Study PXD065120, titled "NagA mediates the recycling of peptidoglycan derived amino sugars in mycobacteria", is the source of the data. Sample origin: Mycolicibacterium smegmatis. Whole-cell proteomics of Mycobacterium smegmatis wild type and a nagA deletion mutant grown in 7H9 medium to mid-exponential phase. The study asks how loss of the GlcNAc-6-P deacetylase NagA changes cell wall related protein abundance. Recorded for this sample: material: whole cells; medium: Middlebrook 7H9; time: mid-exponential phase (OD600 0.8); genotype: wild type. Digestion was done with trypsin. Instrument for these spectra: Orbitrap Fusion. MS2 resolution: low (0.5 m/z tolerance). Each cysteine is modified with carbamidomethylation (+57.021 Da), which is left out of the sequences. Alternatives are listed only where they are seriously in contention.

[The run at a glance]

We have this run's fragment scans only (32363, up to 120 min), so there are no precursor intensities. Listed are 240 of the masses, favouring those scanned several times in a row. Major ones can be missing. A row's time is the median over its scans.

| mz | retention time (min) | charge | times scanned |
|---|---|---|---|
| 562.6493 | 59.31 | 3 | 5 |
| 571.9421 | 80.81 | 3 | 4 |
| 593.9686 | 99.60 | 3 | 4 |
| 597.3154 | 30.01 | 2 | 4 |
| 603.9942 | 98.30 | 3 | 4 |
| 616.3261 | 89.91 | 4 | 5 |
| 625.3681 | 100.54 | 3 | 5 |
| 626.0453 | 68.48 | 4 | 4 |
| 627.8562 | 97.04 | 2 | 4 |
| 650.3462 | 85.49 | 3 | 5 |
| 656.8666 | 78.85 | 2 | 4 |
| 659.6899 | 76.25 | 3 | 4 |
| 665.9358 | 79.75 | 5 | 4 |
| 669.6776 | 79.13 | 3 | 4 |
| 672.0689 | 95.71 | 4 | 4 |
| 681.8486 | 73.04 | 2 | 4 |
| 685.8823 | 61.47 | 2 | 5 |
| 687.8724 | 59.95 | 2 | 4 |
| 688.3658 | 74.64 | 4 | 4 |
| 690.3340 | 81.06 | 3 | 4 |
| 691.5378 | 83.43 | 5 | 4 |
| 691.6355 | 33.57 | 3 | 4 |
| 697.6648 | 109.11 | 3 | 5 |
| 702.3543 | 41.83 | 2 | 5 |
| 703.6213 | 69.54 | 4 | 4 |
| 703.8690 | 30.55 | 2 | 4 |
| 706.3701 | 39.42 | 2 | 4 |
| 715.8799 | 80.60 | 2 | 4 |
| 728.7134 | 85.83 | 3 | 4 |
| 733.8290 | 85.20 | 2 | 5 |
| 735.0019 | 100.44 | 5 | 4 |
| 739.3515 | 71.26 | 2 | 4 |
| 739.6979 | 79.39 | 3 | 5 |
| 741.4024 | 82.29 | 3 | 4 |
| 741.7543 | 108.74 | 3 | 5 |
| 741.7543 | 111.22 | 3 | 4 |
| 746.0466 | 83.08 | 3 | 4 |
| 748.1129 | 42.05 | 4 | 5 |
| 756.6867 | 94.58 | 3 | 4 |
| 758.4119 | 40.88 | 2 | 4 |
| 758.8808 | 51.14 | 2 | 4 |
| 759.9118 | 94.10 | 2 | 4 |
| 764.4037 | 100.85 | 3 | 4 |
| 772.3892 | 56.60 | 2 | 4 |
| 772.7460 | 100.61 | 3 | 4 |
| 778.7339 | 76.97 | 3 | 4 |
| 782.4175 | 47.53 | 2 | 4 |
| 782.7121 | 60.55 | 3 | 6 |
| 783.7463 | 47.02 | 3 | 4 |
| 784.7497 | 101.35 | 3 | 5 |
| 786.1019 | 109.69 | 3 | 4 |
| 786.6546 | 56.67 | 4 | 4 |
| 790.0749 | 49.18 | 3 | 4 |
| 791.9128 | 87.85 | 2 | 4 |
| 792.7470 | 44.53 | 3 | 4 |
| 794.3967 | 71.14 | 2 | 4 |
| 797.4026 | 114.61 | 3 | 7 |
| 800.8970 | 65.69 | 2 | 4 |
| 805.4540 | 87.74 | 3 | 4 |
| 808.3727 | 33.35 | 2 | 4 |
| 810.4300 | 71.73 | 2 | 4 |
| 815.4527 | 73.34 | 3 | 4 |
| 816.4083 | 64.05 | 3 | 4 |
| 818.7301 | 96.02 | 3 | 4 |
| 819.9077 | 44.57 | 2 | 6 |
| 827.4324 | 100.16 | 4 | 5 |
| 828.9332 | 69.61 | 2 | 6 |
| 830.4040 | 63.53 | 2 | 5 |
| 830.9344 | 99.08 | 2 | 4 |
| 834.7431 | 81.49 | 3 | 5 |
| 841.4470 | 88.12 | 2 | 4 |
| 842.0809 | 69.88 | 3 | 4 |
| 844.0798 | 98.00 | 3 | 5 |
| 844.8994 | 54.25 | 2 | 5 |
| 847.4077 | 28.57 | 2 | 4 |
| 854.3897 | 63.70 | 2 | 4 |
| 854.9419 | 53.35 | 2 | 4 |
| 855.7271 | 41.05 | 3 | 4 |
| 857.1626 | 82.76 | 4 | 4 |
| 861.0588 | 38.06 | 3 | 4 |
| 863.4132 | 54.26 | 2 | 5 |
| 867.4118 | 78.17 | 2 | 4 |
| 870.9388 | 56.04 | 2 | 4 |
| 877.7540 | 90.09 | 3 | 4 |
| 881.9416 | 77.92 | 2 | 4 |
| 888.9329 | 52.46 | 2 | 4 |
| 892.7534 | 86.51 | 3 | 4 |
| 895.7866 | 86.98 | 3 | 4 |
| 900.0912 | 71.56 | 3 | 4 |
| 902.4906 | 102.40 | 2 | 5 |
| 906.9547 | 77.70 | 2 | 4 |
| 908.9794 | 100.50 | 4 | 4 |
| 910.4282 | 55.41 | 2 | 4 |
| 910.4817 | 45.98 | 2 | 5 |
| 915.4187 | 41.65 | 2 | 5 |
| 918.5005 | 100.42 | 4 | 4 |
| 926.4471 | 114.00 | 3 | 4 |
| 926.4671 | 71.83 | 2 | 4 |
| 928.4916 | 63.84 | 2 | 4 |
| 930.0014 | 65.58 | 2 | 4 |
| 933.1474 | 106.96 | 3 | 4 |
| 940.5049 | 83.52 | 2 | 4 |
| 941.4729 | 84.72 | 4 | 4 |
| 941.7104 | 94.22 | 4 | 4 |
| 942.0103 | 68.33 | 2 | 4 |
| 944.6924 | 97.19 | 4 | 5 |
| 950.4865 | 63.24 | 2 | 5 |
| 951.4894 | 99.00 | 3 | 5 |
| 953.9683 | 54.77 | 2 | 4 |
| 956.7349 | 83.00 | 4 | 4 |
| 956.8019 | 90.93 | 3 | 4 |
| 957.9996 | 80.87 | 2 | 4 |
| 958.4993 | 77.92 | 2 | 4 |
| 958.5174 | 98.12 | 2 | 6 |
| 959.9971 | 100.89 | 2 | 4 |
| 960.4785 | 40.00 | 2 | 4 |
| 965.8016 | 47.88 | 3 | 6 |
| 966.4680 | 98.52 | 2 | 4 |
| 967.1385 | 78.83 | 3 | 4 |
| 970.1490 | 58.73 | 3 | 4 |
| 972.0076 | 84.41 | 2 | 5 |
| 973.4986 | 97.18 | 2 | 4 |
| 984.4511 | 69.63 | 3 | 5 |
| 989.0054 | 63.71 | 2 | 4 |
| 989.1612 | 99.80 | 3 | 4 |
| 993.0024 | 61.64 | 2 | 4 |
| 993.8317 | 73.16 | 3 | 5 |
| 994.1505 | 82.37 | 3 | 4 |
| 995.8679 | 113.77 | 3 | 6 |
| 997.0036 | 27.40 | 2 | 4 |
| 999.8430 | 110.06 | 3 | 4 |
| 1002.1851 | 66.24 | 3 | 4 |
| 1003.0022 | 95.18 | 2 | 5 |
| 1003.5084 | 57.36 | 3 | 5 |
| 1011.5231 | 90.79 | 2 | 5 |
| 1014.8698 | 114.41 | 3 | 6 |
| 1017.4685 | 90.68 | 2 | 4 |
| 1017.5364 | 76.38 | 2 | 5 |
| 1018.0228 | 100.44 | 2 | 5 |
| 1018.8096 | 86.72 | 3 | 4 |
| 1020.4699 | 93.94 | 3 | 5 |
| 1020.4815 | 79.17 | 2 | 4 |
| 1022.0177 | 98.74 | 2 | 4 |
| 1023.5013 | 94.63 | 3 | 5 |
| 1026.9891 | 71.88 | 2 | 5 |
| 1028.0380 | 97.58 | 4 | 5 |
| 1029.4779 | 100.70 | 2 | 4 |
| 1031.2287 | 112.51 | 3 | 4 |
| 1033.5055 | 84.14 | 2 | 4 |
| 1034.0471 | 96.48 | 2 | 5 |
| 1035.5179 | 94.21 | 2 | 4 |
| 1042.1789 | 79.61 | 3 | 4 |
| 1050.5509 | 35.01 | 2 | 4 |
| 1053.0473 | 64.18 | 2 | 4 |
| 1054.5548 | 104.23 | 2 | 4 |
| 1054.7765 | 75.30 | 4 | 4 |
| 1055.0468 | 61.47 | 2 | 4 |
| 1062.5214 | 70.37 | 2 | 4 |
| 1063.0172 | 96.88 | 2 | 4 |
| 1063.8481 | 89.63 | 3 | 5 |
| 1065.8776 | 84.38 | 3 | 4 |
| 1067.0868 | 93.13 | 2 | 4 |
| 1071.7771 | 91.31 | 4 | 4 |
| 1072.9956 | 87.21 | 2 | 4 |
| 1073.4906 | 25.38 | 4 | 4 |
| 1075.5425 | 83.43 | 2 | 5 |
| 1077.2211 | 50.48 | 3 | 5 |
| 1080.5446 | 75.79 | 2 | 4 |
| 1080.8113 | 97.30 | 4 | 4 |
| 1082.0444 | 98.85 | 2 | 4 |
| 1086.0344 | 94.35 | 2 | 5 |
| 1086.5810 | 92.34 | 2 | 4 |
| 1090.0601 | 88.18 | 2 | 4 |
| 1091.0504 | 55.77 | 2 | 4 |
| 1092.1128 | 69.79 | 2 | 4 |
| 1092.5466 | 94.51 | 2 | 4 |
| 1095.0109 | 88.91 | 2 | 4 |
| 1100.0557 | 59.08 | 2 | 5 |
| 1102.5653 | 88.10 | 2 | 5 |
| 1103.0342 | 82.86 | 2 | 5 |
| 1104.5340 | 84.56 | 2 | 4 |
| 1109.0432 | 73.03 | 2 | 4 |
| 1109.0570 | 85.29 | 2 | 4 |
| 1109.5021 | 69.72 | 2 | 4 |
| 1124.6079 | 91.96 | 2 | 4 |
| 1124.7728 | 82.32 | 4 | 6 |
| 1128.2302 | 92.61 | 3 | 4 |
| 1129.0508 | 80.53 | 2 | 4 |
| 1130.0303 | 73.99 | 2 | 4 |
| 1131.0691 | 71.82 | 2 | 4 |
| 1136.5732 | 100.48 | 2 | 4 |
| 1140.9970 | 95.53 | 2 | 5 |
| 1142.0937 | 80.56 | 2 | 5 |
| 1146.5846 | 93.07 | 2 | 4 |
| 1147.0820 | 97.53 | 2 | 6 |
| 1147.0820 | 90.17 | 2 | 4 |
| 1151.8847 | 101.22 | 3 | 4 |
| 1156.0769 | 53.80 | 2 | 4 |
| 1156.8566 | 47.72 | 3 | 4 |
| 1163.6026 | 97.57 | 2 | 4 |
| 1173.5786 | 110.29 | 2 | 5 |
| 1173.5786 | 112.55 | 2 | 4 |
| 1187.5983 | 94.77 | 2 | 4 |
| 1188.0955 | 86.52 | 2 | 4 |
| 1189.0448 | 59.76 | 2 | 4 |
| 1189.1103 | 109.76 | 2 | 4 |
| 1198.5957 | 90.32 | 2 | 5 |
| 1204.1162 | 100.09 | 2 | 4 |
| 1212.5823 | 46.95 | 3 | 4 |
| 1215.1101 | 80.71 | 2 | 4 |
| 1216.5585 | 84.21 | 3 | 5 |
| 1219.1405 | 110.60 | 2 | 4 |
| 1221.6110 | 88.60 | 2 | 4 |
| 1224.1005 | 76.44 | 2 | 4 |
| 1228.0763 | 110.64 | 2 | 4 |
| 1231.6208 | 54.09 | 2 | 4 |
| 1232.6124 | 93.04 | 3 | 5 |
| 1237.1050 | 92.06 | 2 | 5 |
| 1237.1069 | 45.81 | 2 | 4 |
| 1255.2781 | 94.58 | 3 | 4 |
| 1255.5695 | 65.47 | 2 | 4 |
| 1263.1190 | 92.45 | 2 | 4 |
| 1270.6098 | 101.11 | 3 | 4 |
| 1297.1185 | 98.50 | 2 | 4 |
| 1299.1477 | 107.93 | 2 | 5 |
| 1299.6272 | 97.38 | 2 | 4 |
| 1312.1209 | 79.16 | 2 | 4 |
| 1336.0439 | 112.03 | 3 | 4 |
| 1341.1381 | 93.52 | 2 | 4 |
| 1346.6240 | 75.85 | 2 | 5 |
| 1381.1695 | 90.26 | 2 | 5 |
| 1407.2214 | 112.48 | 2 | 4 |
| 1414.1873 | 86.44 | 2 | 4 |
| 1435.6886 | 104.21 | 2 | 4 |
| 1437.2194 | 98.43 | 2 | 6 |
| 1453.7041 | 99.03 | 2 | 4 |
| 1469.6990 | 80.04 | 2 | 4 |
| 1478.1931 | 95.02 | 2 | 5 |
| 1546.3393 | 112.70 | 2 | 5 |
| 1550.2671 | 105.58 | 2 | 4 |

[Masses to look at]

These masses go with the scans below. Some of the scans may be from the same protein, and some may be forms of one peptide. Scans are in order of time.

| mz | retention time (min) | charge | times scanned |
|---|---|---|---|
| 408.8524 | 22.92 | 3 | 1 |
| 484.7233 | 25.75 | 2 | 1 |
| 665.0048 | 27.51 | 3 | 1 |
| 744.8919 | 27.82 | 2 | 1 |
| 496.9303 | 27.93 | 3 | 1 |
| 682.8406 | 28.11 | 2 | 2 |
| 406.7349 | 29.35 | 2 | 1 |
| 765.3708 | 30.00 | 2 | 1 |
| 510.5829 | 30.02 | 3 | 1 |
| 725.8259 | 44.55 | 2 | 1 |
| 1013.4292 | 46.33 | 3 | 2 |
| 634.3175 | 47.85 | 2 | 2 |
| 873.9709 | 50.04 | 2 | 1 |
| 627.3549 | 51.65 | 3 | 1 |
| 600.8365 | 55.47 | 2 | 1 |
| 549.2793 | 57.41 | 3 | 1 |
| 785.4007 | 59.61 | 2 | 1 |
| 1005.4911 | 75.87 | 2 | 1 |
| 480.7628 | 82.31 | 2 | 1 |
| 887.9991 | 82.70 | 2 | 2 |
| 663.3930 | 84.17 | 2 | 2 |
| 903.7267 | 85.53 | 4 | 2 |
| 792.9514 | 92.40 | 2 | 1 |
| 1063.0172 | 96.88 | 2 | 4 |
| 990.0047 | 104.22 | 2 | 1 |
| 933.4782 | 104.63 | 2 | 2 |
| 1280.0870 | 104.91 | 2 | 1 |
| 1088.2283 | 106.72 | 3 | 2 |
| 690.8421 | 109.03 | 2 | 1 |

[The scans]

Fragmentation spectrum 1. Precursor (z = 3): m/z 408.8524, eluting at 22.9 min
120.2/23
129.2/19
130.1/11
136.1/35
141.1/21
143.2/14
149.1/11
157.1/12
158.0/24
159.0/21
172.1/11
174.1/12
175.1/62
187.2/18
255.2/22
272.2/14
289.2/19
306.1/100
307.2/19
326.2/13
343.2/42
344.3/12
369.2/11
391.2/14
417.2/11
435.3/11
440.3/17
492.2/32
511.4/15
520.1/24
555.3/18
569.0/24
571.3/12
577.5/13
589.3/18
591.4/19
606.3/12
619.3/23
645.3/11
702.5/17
Ranking: {"ADRFENGEMR": "99%"}
Peak assignments: imm(F) = 120.2, y1-H2O = 157.1, b3²⁺ = 172.1, y1 = 175.1, b2 = 187.2, y2-NH3 = 289.2, y2 = 306.1, b3-NH3 = 326.2, b3 = 343.2, y3-H2O = 417.2, y3 = 435.3, y4 = 492.2, y8²⁺ = 520.1, y9²⁺ = 577.5, y5 = 606.3, b5 = 619.3

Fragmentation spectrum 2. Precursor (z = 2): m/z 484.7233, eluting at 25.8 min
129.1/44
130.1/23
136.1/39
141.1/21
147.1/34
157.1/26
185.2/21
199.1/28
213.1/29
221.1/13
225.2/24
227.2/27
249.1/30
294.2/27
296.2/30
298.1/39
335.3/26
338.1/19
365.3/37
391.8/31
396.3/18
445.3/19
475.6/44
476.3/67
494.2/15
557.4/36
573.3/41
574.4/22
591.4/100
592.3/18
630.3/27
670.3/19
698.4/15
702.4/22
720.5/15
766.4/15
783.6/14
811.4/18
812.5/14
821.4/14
Ranking: {"M(ox)TEPEAFK": "99%"}
Peak assignments: y1-H2O = 129.1, y1 = 147.1, a2 = 221.1, b2 = 249.1, y2 = 294.2, y5²⁺ = 296.2, y3 = 365.3, p-H2O²⁺ = 475.6, y4 = 494.2, y5 = 591.4, y5 13C = 592.3, y6-H2O = 702.4, y6 = 720.5, y7 = 821.4

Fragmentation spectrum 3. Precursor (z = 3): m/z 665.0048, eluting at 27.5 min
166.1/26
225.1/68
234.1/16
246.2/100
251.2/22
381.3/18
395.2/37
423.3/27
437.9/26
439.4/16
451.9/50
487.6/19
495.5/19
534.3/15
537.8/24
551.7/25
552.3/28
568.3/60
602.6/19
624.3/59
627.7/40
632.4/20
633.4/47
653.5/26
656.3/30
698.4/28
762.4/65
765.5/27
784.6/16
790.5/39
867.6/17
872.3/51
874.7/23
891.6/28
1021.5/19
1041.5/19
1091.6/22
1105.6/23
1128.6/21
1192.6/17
Ranking: {"IHGRPGFHAETSAGTIDAR": "90%"}
Peak assignments: y2 = 246.2, b2 = 251.2, b8²⁺ = 451.9, b9²⁺ = 487.6, b10²⁺ = 551.7, b11²⁺ = 602.6, y18³⁺ = 627.7, y6 = 632.4, b7 = 765.5, y8 = 790.5, y17²⁺ = 872.3, b17²⁺ = 874.7, y9 = 891.6, y11 = 1091.6

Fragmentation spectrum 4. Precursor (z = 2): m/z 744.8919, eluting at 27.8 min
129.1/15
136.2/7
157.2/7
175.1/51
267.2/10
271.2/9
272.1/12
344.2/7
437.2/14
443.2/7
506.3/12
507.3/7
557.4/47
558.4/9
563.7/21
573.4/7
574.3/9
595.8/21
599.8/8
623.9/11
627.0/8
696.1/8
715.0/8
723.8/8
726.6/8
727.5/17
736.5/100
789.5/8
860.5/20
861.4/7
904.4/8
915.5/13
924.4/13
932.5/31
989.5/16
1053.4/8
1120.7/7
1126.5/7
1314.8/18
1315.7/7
Ranking: {"RDGIDAASEIASKR": "90%"}
Peak assignments: a1 = 129.1, y1-H2O = 157.2, y1 = 175.1, b2 = 272.1, y4-H2O = 443.2, b5 = 557.4, b5 13C = 558.4, y5 = 574.3, b9 or y9-NH3 = 915.5, y9 = 932.5, b13 = 1314.8

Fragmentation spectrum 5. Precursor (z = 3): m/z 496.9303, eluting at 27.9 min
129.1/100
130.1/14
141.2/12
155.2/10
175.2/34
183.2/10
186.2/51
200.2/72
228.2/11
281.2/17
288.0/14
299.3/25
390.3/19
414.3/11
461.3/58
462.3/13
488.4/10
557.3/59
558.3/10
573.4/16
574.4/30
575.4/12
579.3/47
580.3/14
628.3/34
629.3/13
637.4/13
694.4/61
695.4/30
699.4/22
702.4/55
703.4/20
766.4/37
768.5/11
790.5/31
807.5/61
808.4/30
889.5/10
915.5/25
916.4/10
The same neutral mass as scan 4, at another charge and at about the same time. Shared peaks include scan 4's b5, y1 and y5.
Ranking: {"RDGIDAASEIASKR": "99%"}
Peak assignments: a1 = 129.1, y1 = 175.2, y8³⁺ or y5²⁺ = 288.0, y3 = 390.3, a4 = 414.3, y4 = 461.3, y4 13C = 462.3, b5 = 557.3, b5 13C = 558.3, y5 = 574.4, y5 13C = 575.4, b6 = 628.3, b6 13C = 629.3, b7 = 699.4, y7 = 790.5, b9 = 915.5, b9 13C = 916.4

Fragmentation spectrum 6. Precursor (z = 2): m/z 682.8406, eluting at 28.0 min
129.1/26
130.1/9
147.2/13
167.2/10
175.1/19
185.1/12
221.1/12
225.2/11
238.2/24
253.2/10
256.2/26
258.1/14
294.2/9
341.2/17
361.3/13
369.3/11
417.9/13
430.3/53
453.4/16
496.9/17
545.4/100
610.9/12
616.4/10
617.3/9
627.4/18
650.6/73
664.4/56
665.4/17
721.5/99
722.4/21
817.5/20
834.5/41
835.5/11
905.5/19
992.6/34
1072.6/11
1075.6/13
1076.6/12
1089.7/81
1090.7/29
Ranking: {"GSMPSALGPHPSAR": "99%"}
Peak assignments: y1 = 175.1, b3-H2O = 258.1, y7²⁺ = 361.3, y8²⁺ = 417.9, y4 = 430.3, y9²⁺ = 453.4, y10²⁺ = 496.9, y11²⁺ = 545.4, y12²⁺ = 610.9, a7 = 616.4, y6 = 664.4, y6 13C = 665.4, y7 = 721.5, y7 13C = 722.4, y8-NH3 = 817.5, y8 = 834.5, y8 13C = 835.5, y9 = 905.5, y10 = 992.6, y11-NH3 = 1072.6, y11 = 1089.7, y11 13C = 1090.7

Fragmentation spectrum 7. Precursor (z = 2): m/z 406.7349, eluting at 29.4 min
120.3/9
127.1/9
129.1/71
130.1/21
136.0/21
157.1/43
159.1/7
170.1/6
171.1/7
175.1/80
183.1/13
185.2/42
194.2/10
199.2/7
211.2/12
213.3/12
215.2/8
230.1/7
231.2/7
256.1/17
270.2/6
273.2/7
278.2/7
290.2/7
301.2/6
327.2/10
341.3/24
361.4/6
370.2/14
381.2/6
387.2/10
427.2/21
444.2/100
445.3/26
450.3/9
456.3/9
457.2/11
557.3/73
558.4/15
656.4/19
Ranking: {"GVVLGPDR": "99%"}
Peak assignments: a2 = 129.1, b2 = 157.1, y1 = 175.1, b3 = 256.1, y5-H2O²⁺ = 270.2, y2-NH3 = 273.2, y2 = 290.2, y3-NH3 = 370.2, y3 = 387.2, y4-NH3 = 427.2, y4 = 444.2, y4 13C = 445.3, y5 = 557.3, y5 13C = 558.4, y6 = 656.4

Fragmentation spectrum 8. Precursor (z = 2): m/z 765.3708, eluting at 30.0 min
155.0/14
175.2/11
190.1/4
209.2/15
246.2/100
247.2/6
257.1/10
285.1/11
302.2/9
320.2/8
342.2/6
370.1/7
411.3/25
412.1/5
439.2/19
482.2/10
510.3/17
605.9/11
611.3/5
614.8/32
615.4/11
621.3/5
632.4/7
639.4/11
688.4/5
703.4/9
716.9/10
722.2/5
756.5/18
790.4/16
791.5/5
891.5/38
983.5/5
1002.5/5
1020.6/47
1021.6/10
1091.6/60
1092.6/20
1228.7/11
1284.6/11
Compared with scan 3, the neutral mass is about 463.27 Da lighter. Shared peaks include that scan's y2, y6, y8, y9 and y11. Moved by the same mass: that scan's b7 to 302.2 (b3 here).
Ranking: {"PGFHAETSAGTIDAR": "99%"}
Peak assignments: b2 = 155.0, y1 = 175.2, y2 = 246.2, b3-NH3 = 285.1, b3 = 302.2, a4 = 411.3, b4 = 439.2, a5 = 482.2, b5 = 510.3, y12-H2O²⁺ = 605.9, a6 = 611.3, y12²⁺ = 614.8, b6-H2O = 621.3, y6 = 632.4, b6 = 639.4, y13²⁺ = 688.4, y7 = 703.4, y14²⁺ = 716.9, b7-H2O = 722.2, p-H2O²⁺ = 756.5, y8 = 790.4, y8 13C = 791.5, y9 = 891.5, y10-H2O = 1002.5, y10 = 1020.6, y10 13C = 1021.6, y11 = 1091.6, y11 13C = 1092.6, y12 = 1228.7, b13 = 1284.6

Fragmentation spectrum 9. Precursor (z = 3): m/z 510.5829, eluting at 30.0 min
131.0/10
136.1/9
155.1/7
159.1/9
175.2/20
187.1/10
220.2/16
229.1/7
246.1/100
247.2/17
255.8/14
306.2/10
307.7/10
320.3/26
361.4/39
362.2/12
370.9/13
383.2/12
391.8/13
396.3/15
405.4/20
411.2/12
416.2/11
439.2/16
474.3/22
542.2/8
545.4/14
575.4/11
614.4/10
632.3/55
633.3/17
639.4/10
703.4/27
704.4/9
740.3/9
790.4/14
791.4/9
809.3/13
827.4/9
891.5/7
Same neutral mass as scan 8, in a different charge state and at about the same time. The peaks in common include scan 8's b4, b6, y1, y2, y6, y7, y8 and y9.
Ranking: {"PGFHAETSAGTIDAR": "99%"}
Peak assignments: b2 = 155.1, y1 = 175.2, b4²⁺ = 220.2, y2-NH3 = 229.1, y2 = 246.1, b5²⁺ = 255.8, b6²⁺ = 320.3, y3 = 361.4, y3 13C = 362.2, b7²⁺ = 370.9, b8-H2O²⁺ = 405.4, a4 = 411.2, b4 = 439.2, y4 = 474.3, y5 = 575.4, y6-H2O = 614.4, y6 = 632.3, y6 13C = 633.3, b6 = 639.4, y7 = 703.4, y7 13C = 704.4, b7 = 740.3, y8 = 790.4, y8 13C = 791.4, b8 = 827.4, y9 = 891.5

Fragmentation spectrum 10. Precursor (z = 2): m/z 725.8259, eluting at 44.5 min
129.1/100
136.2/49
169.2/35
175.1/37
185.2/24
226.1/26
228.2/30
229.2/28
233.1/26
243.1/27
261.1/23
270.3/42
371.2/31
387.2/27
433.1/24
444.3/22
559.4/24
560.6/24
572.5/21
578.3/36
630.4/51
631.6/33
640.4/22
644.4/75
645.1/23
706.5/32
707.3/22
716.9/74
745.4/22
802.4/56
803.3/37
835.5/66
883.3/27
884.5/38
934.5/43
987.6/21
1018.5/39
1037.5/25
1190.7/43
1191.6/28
Ranking: {"YPGDTDGDAGDLVR": "99%"}
Peak assignments: y1 = 175.1, a2 = 233.1, b2-H2O = 243.1, b2 = 261.1, y3 = 387.2, b4 = 433.1, y5 = 559.4, y6 = 630.4, y13²⁺ = 644.4, b7 = 706.5, p-H2O²⁺ = 716.9, y7 = 745.4, y8 = 802.4, y8 13C = 803.3, y10 = 1018.5, y12 = 1190.7, y12 13C = 1191.6

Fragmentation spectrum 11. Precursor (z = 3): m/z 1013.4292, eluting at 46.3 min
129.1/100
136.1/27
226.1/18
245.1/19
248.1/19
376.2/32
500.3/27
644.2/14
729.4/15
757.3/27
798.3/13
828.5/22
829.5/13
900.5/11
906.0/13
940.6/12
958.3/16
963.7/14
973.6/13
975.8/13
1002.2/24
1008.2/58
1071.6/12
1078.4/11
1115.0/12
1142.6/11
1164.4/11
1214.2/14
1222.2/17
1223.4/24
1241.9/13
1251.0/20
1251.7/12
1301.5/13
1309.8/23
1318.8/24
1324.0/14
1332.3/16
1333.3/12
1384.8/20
Ranking: {"DRIDSGLAQDDDELSEHTNDTDGYKND": "99%"}
Peak assignments: imm(Y) = 136.1, y2 = 248.1, y3 = 376.2, b4 = 500.3, b6 = 644.2, a7 = 729.4, b7 = 757.3, b10 = 1071.6, y10 = 1142.6, b21²⁺ = 1164.4, b22²⁺ = 1222.2, b23²⁺ = 1251.0, b12 = 1301.5, b24²⁺ = 1332.3

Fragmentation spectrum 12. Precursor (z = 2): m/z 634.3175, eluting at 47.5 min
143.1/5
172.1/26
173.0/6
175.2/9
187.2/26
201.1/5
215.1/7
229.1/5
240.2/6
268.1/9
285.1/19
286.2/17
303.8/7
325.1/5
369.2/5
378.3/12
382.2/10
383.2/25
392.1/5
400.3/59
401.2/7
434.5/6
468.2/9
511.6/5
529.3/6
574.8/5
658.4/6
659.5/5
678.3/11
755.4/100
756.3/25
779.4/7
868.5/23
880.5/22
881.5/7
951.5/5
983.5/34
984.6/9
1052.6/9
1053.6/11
Ranking: {"NGLDLPEEPGAR": "99%"}
Peak assignments: b2 = 172.1, y1 = 175.2, y2-NH3 = 229.1, b3-NH3 = 268.1, b3 = 285.1, y7-H2O²⁺ = 369.2, y7²⁺ = 378.3, b4-H2O = 382.2, y4-NH3 or b4-NH3 = 383.2, y4 or b4 = 400.3, y5 = 529.3, y6 = 658.4, y7 = 755.4, y7 13C = 756.3, y8 or b8 = 868.5, y9 = 983.5, y9 13C = 984.6

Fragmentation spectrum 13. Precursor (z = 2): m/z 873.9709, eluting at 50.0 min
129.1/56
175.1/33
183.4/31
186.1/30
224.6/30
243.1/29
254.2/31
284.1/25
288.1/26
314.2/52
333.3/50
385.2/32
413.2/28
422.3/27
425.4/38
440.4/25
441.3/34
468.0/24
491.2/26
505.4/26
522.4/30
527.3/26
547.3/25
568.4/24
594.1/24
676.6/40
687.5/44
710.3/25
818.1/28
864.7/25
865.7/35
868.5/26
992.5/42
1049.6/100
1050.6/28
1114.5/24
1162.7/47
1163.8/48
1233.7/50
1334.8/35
Ranking: {"ANQVTALGGTVTATTSVR": "99%"}
Peak assignments: y1 = 175.1, b2 = 186.1, b3 = 314.2, b4 = 413.2, b6-NH3 = 568.4, y10 = 992.5, y11 = 1049.6, y11 13C = 1050.6, y12 = 1162.7, y13 = 1233.7, y14 = 1334.8

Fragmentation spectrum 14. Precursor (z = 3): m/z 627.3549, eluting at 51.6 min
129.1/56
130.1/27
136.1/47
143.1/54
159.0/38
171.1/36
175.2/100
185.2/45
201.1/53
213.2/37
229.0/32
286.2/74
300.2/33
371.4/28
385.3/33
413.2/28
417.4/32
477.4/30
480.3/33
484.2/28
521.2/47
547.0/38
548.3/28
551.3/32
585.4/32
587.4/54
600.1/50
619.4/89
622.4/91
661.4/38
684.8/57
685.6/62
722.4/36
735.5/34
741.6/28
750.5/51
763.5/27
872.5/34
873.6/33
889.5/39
Ranking: {"VADLLLGPAGTHLAAPAHR": "99%"}
Peak assignments: a2 = 143.1, b2 = 171.1, y1 = 175.2, b3 = 286.2, y4 = 480.3, y5 = 551.3, y12²⁺ = 600.1, y6 = 622.4, y14²⁺ = 684.8, y7 = 735.5, y15²⁺ = 741.6, y8 = 872.5

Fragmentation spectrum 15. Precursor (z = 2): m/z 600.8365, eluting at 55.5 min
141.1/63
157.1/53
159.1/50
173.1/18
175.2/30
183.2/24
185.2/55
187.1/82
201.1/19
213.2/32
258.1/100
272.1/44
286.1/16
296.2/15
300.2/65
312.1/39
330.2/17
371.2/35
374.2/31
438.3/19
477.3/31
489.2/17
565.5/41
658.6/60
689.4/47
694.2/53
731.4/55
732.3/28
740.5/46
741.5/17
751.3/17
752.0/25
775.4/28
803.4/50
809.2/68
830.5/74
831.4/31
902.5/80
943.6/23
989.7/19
Ranking: {"LSEMPVVAAVGK": "90%"}
Peak assignments: a2 = 173.1, b2-H2O = 183.2, b2 = 201.1, y3-NH3 = 286.1, b3-H2O = 312.1, b3 = 330.2, y4 = 374.2, y8 = 740.5, y8 13C = 741.5

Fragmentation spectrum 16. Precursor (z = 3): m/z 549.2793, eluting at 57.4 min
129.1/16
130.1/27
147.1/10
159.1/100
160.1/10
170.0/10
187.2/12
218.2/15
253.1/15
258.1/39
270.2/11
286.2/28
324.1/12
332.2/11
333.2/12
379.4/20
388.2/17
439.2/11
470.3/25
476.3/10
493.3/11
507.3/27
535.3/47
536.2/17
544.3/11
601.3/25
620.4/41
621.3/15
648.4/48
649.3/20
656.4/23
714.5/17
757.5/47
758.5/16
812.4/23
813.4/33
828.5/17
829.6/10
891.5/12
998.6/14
Ranking: {"RGSSFLWGVWHDAK": "99%"}
Peak assignments: a1 or y1-H2O = 129.1, y1-NH3 = 130.1, y1 = 147.1, imm(W) = 159.1, y2 = 218.2, y3 = 333.2, b4 = 388.2, y4 = 470.3, a5 = 507.3, b5 = 535.3, b5 13C = 536.2, a6 = 620.4, b6 = 648.4, b6 13C = 649.3, y5 = 656.4, y7 = 812.4, b8 = 891.5, y8 = 998.6

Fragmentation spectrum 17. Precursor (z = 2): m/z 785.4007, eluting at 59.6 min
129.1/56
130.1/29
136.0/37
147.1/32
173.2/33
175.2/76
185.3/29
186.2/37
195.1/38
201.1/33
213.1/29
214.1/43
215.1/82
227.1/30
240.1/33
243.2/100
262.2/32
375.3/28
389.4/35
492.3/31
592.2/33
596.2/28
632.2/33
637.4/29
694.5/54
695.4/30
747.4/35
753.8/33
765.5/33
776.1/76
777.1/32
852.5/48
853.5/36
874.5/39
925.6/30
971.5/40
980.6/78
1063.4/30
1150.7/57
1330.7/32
Ranking: {"LEISM(ox)QSAGVYLSR": "99%"}
Peak assignments: imm(Y) = 136.0, y1 = 175.2, a2 = 215.1, b2 = 243.2, y2 = 262.2, y3 = 375.3, y5 = 637.4, y6 = 694.5, y6 13C = 695.4, y7 = 765.5, p-H2O²⁺ = 776.1, y8 = 852.5, y9 = 980.6

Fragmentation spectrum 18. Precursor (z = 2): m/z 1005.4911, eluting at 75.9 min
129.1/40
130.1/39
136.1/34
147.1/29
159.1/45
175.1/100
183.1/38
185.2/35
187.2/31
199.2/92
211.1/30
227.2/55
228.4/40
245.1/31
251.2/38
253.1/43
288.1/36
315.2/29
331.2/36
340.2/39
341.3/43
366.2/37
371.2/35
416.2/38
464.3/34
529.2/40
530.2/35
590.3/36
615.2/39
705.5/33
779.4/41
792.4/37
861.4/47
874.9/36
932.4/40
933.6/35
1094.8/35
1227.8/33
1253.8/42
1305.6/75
Ranking: {"LILLHDPDGAEAWDGTMR": "90%"}
Peak assignments: imm(W) = 159.1, y1 = 175.1, a2 = 199.2, b2 = 227.2, y2-H2O = 288.1, b3 = 340.2, y4 = 464.3, b5 = 590.3, b6 = 705.5, y14²⁺ = 779.4, y12 = 1305.6

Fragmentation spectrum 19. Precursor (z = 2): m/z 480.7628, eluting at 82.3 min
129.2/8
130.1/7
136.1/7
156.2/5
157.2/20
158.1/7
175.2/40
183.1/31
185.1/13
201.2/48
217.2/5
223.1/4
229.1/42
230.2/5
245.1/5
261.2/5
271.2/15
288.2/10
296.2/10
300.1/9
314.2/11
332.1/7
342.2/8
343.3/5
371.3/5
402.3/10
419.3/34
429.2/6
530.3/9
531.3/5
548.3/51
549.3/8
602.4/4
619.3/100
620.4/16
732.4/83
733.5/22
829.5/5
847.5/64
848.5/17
Ranking: {"LDLAEMLR": "99%"}
Peak assignments: y1-H2O = 157.2, y1 = 175.2, a2 = 201.2, b2 = 229.1, y2-NH3 = 271.2, y2 = 288.2, a3 = 314.2, b3 = 342.2, y3-NH3 = 402.3, y3 = 419.3, y4-H2O = 530.3, y4 = 548.3, y4 13C = 549.3, y5-NH3 = 602.4, y5 = 619.3, y5 13C = 620.4, y6 = 732.4, y6 13C = 733.5, y7-H2O = 829.5, y7 = 847.5, y7 13C = 848.5

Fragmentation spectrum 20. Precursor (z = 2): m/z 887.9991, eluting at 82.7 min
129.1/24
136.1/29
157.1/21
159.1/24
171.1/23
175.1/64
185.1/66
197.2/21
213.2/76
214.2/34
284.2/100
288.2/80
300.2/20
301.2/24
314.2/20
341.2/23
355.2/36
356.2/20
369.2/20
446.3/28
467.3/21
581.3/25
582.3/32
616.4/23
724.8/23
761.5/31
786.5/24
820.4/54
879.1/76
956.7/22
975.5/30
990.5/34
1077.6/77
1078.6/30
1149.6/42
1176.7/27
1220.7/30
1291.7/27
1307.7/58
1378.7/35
Ranking: {"LVAIASASSTLGTVTDLR": "99%"}
Peak assignments: y1-H2O = 157.1, y1 = 175.1, a2 = 185.1, b2 = 213.2, b3 = 284.2, y2 = 288.2, a4 = 369.2, y7 = 761.5, p-H2O²⁺ = 879.1, y9 = 975.5, y11 = 1149.6, y12 = 1220.7, y13 = 1307.7, y14 = 1378.7

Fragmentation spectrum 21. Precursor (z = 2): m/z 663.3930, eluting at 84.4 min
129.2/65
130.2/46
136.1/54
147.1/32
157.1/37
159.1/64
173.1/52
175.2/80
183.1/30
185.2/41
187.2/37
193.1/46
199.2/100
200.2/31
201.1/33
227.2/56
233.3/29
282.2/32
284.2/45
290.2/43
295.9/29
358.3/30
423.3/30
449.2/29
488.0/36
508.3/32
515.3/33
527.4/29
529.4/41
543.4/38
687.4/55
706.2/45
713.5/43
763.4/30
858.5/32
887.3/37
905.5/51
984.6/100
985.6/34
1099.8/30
Ranking: {"LLDPSLSAAGILR": "99%"}
Peak assignments: y1-H2O = 157.1, y1 = 175.2, a2 = 199.2, b2 = 227.2, b5-H2O = 508.3, y5 = 529.4, y7 = 687.4, y10 = 984.6, y10 13C = 985.6, y11 = 1099.8

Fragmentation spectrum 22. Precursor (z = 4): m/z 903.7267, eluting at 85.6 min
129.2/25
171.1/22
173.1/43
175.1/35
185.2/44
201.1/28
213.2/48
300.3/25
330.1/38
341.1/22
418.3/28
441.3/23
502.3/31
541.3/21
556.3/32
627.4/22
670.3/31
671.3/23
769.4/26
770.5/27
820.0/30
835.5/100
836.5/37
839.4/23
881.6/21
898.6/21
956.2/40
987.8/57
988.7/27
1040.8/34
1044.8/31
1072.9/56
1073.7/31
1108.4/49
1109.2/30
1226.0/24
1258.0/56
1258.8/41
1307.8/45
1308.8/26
Ranking: {"SIEQTEVLVVGGGQAGIAM(ox)SEHLGLQGVPHVVVER": "90%"}
Peak assignments: a2 = 173.1, y1 = 175.1, b2 = 201.1, b3 = 330.1, y7²⁺ = 418.3, b4-NH3 = 441.3, y4 = 502.3, b5-H2O = 541.3, b7-H2O = 769.4, y14²⁺ = 770.5, b17²⁺ or y24³⁺ = 820.0, y7 = 835.5, y7 13C = 836.5, y18²⁺ = 987.8, y20²⁺ = 1072.9, y21²⁺ = 1108.4, y25²⁺ = 1258.0

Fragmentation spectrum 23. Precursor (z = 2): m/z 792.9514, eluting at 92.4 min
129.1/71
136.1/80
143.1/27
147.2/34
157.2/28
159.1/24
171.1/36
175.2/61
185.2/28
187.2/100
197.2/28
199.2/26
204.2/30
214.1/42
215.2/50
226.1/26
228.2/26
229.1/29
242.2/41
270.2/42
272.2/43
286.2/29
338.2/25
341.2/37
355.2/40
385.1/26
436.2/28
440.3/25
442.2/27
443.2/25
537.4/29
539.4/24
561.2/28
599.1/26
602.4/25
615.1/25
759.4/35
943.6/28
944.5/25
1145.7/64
Ranking: {"GLVAVSDLASSSLLPR": "99%"}
Peak assignments: a2 = 143.1, y1-H2O = 157.2, b2 = 171.1, y1 = 175.2, a3 = 242.2, b3 = 270.2, y2 = 272.2, b4 = 341.2, y3 = 385.1, b5 = 440.3, y7 = 759.4, y9 = 943.6, y11 = 1145.7

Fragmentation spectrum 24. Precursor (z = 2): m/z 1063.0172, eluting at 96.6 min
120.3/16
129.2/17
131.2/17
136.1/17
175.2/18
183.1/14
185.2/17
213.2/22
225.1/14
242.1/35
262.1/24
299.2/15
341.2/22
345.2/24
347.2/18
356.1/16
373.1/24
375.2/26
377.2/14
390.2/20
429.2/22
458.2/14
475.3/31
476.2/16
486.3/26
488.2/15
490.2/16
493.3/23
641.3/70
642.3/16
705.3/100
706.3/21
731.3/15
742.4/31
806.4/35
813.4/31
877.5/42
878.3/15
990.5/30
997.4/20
Ranking: {"IQGGFLDFDAAIATPDQM(ox)AK": "99%"}
Peak assignments: y1-H2O = 129.2, b2-NH3 = 225.1, b2 = 242.1, b3 = 299.2, y3-H2O = 347.2, b4 = 356.1, y4-H2O or a5 = 475.3, b5-NH3 = 486.3, y4 = 493.3, y6 = 705.3, y6 13C = 706.3, b7 = 731.3, y7 = 806.4, y8 = 877.5, y8 13C = 878.3, y9 = 990.5

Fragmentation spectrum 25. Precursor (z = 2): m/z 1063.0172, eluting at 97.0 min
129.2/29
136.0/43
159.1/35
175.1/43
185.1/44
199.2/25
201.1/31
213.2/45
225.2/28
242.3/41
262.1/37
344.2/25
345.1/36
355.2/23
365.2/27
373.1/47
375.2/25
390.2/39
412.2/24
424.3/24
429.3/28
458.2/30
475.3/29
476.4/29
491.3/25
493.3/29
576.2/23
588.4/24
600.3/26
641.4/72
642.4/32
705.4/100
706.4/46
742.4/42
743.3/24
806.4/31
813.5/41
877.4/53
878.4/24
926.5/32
The same precursor as scan 24 and at about the same time. Shared peaks include that scan's b2, y4, y6, y7 and y8.
Ranking: {"IQGGFLDFDAAIATPDQM(ox)AK": "90%"}
Peak assignments: y1-H2O = 129.2, b2-NH3 = 225.2, b2 = 242.3, y3 = 365.2, a5 or y4-H2O = 475.3, y4-NH3 = 476.4, y4 = 493.3, a6 = 588.4, y6 = 705.4, y6 13C = 706.4, y7 = 806.4, y8 = 877.4

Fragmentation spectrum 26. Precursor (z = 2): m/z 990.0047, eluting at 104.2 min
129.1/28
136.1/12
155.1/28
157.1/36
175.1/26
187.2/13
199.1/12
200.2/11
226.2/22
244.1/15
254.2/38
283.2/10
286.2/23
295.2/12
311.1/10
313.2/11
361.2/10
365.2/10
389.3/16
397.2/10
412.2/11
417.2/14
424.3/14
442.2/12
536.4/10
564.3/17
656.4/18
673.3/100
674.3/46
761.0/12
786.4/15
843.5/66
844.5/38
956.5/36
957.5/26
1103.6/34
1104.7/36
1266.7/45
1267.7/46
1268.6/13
Ranking: {"GVSSEPGVYFLGLPWQSR": "99%"}
Peak assignments: a2 = 129.1, imm(Y) = 136.1, b2 = 157.1, y1 = 175.1, b3-H2O = 226.2, b3 = 244.1, b4-H2O = 313.2, b5-H2O = 442.2, y5-NH3 = 656.4, y5 = 673.3, y5 13C = 674.3, y6 = 786.4, y7 = 843.5, y7 13C = 844.5, y8 = 956.5, y8 13C = 957.5, y9 = 1103.6, y10 = 1266.7

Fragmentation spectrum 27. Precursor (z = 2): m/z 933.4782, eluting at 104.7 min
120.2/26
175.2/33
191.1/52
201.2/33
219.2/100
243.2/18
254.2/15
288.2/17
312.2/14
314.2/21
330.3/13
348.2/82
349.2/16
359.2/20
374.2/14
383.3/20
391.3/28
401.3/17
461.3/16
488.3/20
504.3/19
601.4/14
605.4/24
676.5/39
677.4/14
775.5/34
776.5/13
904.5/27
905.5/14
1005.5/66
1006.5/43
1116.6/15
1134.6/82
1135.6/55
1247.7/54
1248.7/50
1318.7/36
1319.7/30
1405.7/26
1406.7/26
Ranking: {"FAELSALETEVATLSER": "99%"}
Peak assignments: y1 = 175.2, a2 = 191.1, b2-H2O = 201.2, b2 = 219.2, b3-H2O = 330.3, b3 = 348.2, y3-NH3 = 374.2, y3 = 391.3, b4 = 461.3, y4 = 504.3, b6-H2O = 601.4, y5 = 605.4, y6 = 676.5, y6 13C = 677.4, y7 = 775.5, y7 13C = 776.5, y8 = 904.5, y8 13C = 905.5, y9 = 1005.5, y9 13C = 1006.5, y10-H2O = 1116.6, y10 = 1134.6, y10 13C = 1135.6, y11 = 1247.7, y11 13C = 1248.7, y12 = 1318.7, y12 13C = 1319.7, y13 = 1405.7, y13 13C = 1406.7

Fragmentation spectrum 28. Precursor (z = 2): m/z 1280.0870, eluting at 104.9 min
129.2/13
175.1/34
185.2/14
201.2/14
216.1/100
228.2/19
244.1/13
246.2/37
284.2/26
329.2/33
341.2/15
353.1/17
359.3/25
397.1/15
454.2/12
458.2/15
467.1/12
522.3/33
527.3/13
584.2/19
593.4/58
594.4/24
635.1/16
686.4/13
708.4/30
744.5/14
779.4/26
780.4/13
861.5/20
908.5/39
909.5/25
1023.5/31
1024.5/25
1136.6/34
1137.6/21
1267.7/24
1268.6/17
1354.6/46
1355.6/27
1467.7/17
Ranking: {"TNIENGDANYLSMLDEADAYIAR": "99%"}
Peak assignments: y1 = 175.1, b2 = 216.1, y2-H2O = 228.2, y2 = 246.2, b3 = 329.2, y3 = 359.3, b4 = 458.2, y4 = 522.3, y5 = 593.4, y5 13C = 594.4, y6 = 708.4, b7 = 744.5, y7 = 779.4, y7 13C = 780.4, y8 = 908.5, y8 13C = 909.5, y9 = 1023.5, y9 13C = 1024.5, y10 = 1136.6, y10 13C = 1137.6, y11 = 1267.7, y11 13C = 1268.6, y12 = 1354.6, y12 13C = 1355.6, y13 = 1467.7

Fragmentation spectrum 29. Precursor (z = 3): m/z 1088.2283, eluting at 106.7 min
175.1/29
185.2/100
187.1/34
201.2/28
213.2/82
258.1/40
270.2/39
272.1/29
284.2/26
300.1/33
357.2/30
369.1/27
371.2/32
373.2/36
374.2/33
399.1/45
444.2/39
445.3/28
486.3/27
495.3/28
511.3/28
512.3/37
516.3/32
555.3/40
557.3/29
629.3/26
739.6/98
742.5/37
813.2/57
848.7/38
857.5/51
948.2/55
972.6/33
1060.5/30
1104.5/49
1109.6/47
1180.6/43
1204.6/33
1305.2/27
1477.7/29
Ranking: {"VLADADAAESLAQLGAAAFPSLAHDDLLAAAQR": "99%"}
Peak assignments: y1 = 175.1, a2 = 185.2, b2 = 213.2, b3 = 284.2, y3-NH3 = 357.2, y3 = 374.2, b4 = 399.1, y4 = 445.3, y5 = 516.3, y10²⁺ = 555.3, a6 = 557.3, y6 = 629.3, y14²⁺ = 739.6, y7 = 742.5, y15²⁺ = 813.2, y16²⁺ = 848.7, y8 = 857.5, y19²⁺ = 948.2, y9 = 972.6, y22²⁺ = 1104.5, y10 = 1109.6, y11 = 1180.6, y24²⁺ = 1204.6, y14 = 1477.7

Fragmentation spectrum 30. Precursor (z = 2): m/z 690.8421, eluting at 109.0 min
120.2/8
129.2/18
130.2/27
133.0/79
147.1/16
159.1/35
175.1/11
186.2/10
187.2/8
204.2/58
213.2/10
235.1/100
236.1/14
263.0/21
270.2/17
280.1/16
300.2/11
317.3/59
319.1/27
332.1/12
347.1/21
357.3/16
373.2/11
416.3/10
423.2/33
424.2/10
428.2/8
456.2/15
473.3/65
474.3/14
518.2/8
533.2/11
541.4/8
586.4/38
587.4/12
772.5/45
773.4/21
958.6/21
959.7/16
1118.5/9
Ranking: {"DFCWWLGVLGK": "99%"}
Peak assignments: imm(F) = 120.2, y1-H2O = 129.2, y1-NH3 = 130.2, y1 = 147.1, imm(W) = 159.1, y2-H2O = 186.2, y2 = 204.2, a2 = 235.1, b2 = 263.0, y3-NH3 = 300.2, y3 = 317.3, y4 = 416.3, b3 = 423.2, b3 13C = 424.2, y5-NH3 = 456.2, y5 = 473.3, y5 13C = 474.3, y6 = 586.4, y6 13C = 587.4, y7 = 772.5, y7 13C = 773.4, y8 = 958.6, y9 = 1118.5

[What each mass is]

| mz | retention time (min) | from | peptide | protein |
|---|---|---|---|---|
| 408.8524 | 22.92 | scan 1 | ADRFENGEMR | Flavin-containing monooxygenase FMO (I7FGZ2) |
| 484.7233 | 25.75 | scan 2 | M(ox)TEPEAFK | Transcriptional regulatory protein PdtaR (A0QXB9) |
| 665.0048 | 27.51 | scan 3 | IHGRPGFHAETSAGTIDAR | Flavin-containing monooxygenase FMO (I7FGZ2) |
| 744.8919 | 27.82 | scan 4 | RDGIDAASEIASKR | Transcriptional regulatory protein PdtaR (A0QXB9) |
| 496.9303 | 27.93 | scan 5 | RDGIDAASEIASKR | Transcriptional regulatory protein PdtaR (A0QXB9) |
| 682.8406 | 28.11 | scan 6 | GSMPSALGPHPSAR | Aminotransferase/cysteine desulfurase (I7GAN2) |
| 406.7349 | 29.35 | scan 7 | GVVLGPDR | Aminotransferase/cysteine desulfurase (I7GAN2) |
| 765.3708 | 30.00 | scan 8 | PGFHAETSAGTIDAR | Flavin-containing monooxygenase FMO (I7FGZ2) |
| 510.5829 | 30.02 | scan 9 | PGFHAETSAGTIDAR | Flavin-containing monooxygenase FMO (I7FGZ2) |
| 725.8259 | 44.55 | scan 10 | YPGDTDGDAGDLVR | Glutamine--fructose-6-phosphate aminotransferase [isomerizing] (I7GF67) |
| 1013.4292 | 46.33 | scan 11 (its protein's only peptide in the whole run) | DRIDSGLAQDDDELSEHTNDTDGYKND | yajC (rests on one peptide) |
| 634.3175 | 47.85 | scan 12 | NGLDLPEEPGAR | Flavin-containing monooxygenase FMO (I7FGZ2) |
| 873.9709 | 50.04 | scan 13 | ANQVTALGGTVTATTSVR | DUF3000 domain-containing protein (A0QW22) |
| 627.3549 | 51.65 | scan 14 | VADLLLGPAGTHLAAPAHR | Glutamine--fructose-6-phosphate aminotransferase [isomerizing] (I7GF67) |
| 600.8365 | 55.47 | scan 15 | LSEMPVVAAVGK | dgt |
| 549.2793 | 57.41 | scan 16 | RGSSFLWGVWHDAK | Flavin-containing monooxygenase FMO (I7FGZ2) |
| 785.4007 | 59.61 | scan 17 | LEISM(ox)QSAGVYLSR | Aminotransferase/cysteine desulfurase (I7GAN2) |
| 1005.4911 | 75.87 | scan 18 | LILLHDPDGAEAWDGTMR | DUF3000 domain-containing protein (A0QW22) |
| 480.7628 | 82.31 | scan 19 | LDLAEMLR | Transcriptional regulatory protein PdtaR (A0QXB9) |
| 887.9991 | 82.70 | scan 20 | LVAIASASSTLGTVTDLR | Aminotransferase/cysteine desulfurase (I7GAN2) |
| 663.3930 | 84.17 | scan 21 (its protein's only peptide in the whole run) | LLDPSLSAAGILR | Patatin (I7GF40) (rests on one peptide) |
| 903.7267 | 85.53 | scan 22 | SIEQTEVLVVGGGQAGIAM(ox)SEHLGLQGVPHVVVER | Flavin-containing monooxygenase FMO (I7FGZ2) |
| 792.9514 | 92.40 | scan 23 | GLVAVSDLASSSLLPR | Glutamine--fructose-6-phosphate aminotransferase [isomerizing] (I7GF67) |
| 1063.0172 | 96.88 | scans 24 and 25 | IQGGFLDFDAAIATPDQM(ox)AK | rplA |
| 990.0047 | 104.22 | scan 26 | GVSSEPGVYFLGLPWQSR | Flavin-containing monooxygenase FMO (I7FGZ2) |
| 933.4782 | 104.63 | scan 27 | FAELSALETEVATLSER | Transcriptional regulatory protein PdtaR (A0QXB9) |
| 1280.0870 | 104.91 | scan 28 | TNIENGDANYLSMLDEADAYIAR | Flavin-containing monooxygenase FMO (I7FGZ2) |
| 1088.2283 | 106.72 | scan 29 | VLADADAAESLAQLGAAAFPSLAHDDLLAAAQR | dgt |
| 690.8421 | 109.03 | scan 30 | DFCWWLGVLGK | Flavin-containing monooxygenase FMO (I7FGZ2) |

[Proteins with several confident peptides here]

- Scans 1, 3, 8, 9, 12, 16, 22, 26, 28 and 30: 9 peptides of Flavin-containing monooxygenase FMO (MSMEI_1641, I7FGZ2). These scans cover residues 2-36, 107-125, 209-219, 261-270, 277-311 and 366-397 of its 421 residues.
- Scans 2, 4, 5, 19 and 27: 4 peptides of Transcriptional regulatory protein PdtaR (MSMEG_3246, A0QXB9). These scans cover residues 25-32, 69-82, 130-146 and 166-173 of its 208 residues.
- Scans 6, 7, 17 and 20: 4 peptides of Aminotransferase/cysteine desulfurase (MSMEI_6196, I7GAN2). These scans cover residues 44-57, 80-87, 160-177 and 289-302 of its 398 residues.
- Scans 10, 14 and 23: 3 peptides of Glutamine--fructose-6-phosphate aminotransferase [isomerizing] (MSMEI_5185, I7GF67). These scans cover residues 64-79, 196-214 and 295-308 of its 333 residues.
- Scans 13 and 18: 2 peptides of DUF3000 domain-containing protein (MSMEG_2779, A0QW22). These scans cover residues 67-84 and 119-136 of its 193 residues.
- Scans 15 and 29: 2 peptides of Deoxyguanosinetriphosphate triphosphohydrolase-like protein (dgt, O52199). These scans cover residues 239-283 of its 428 residues.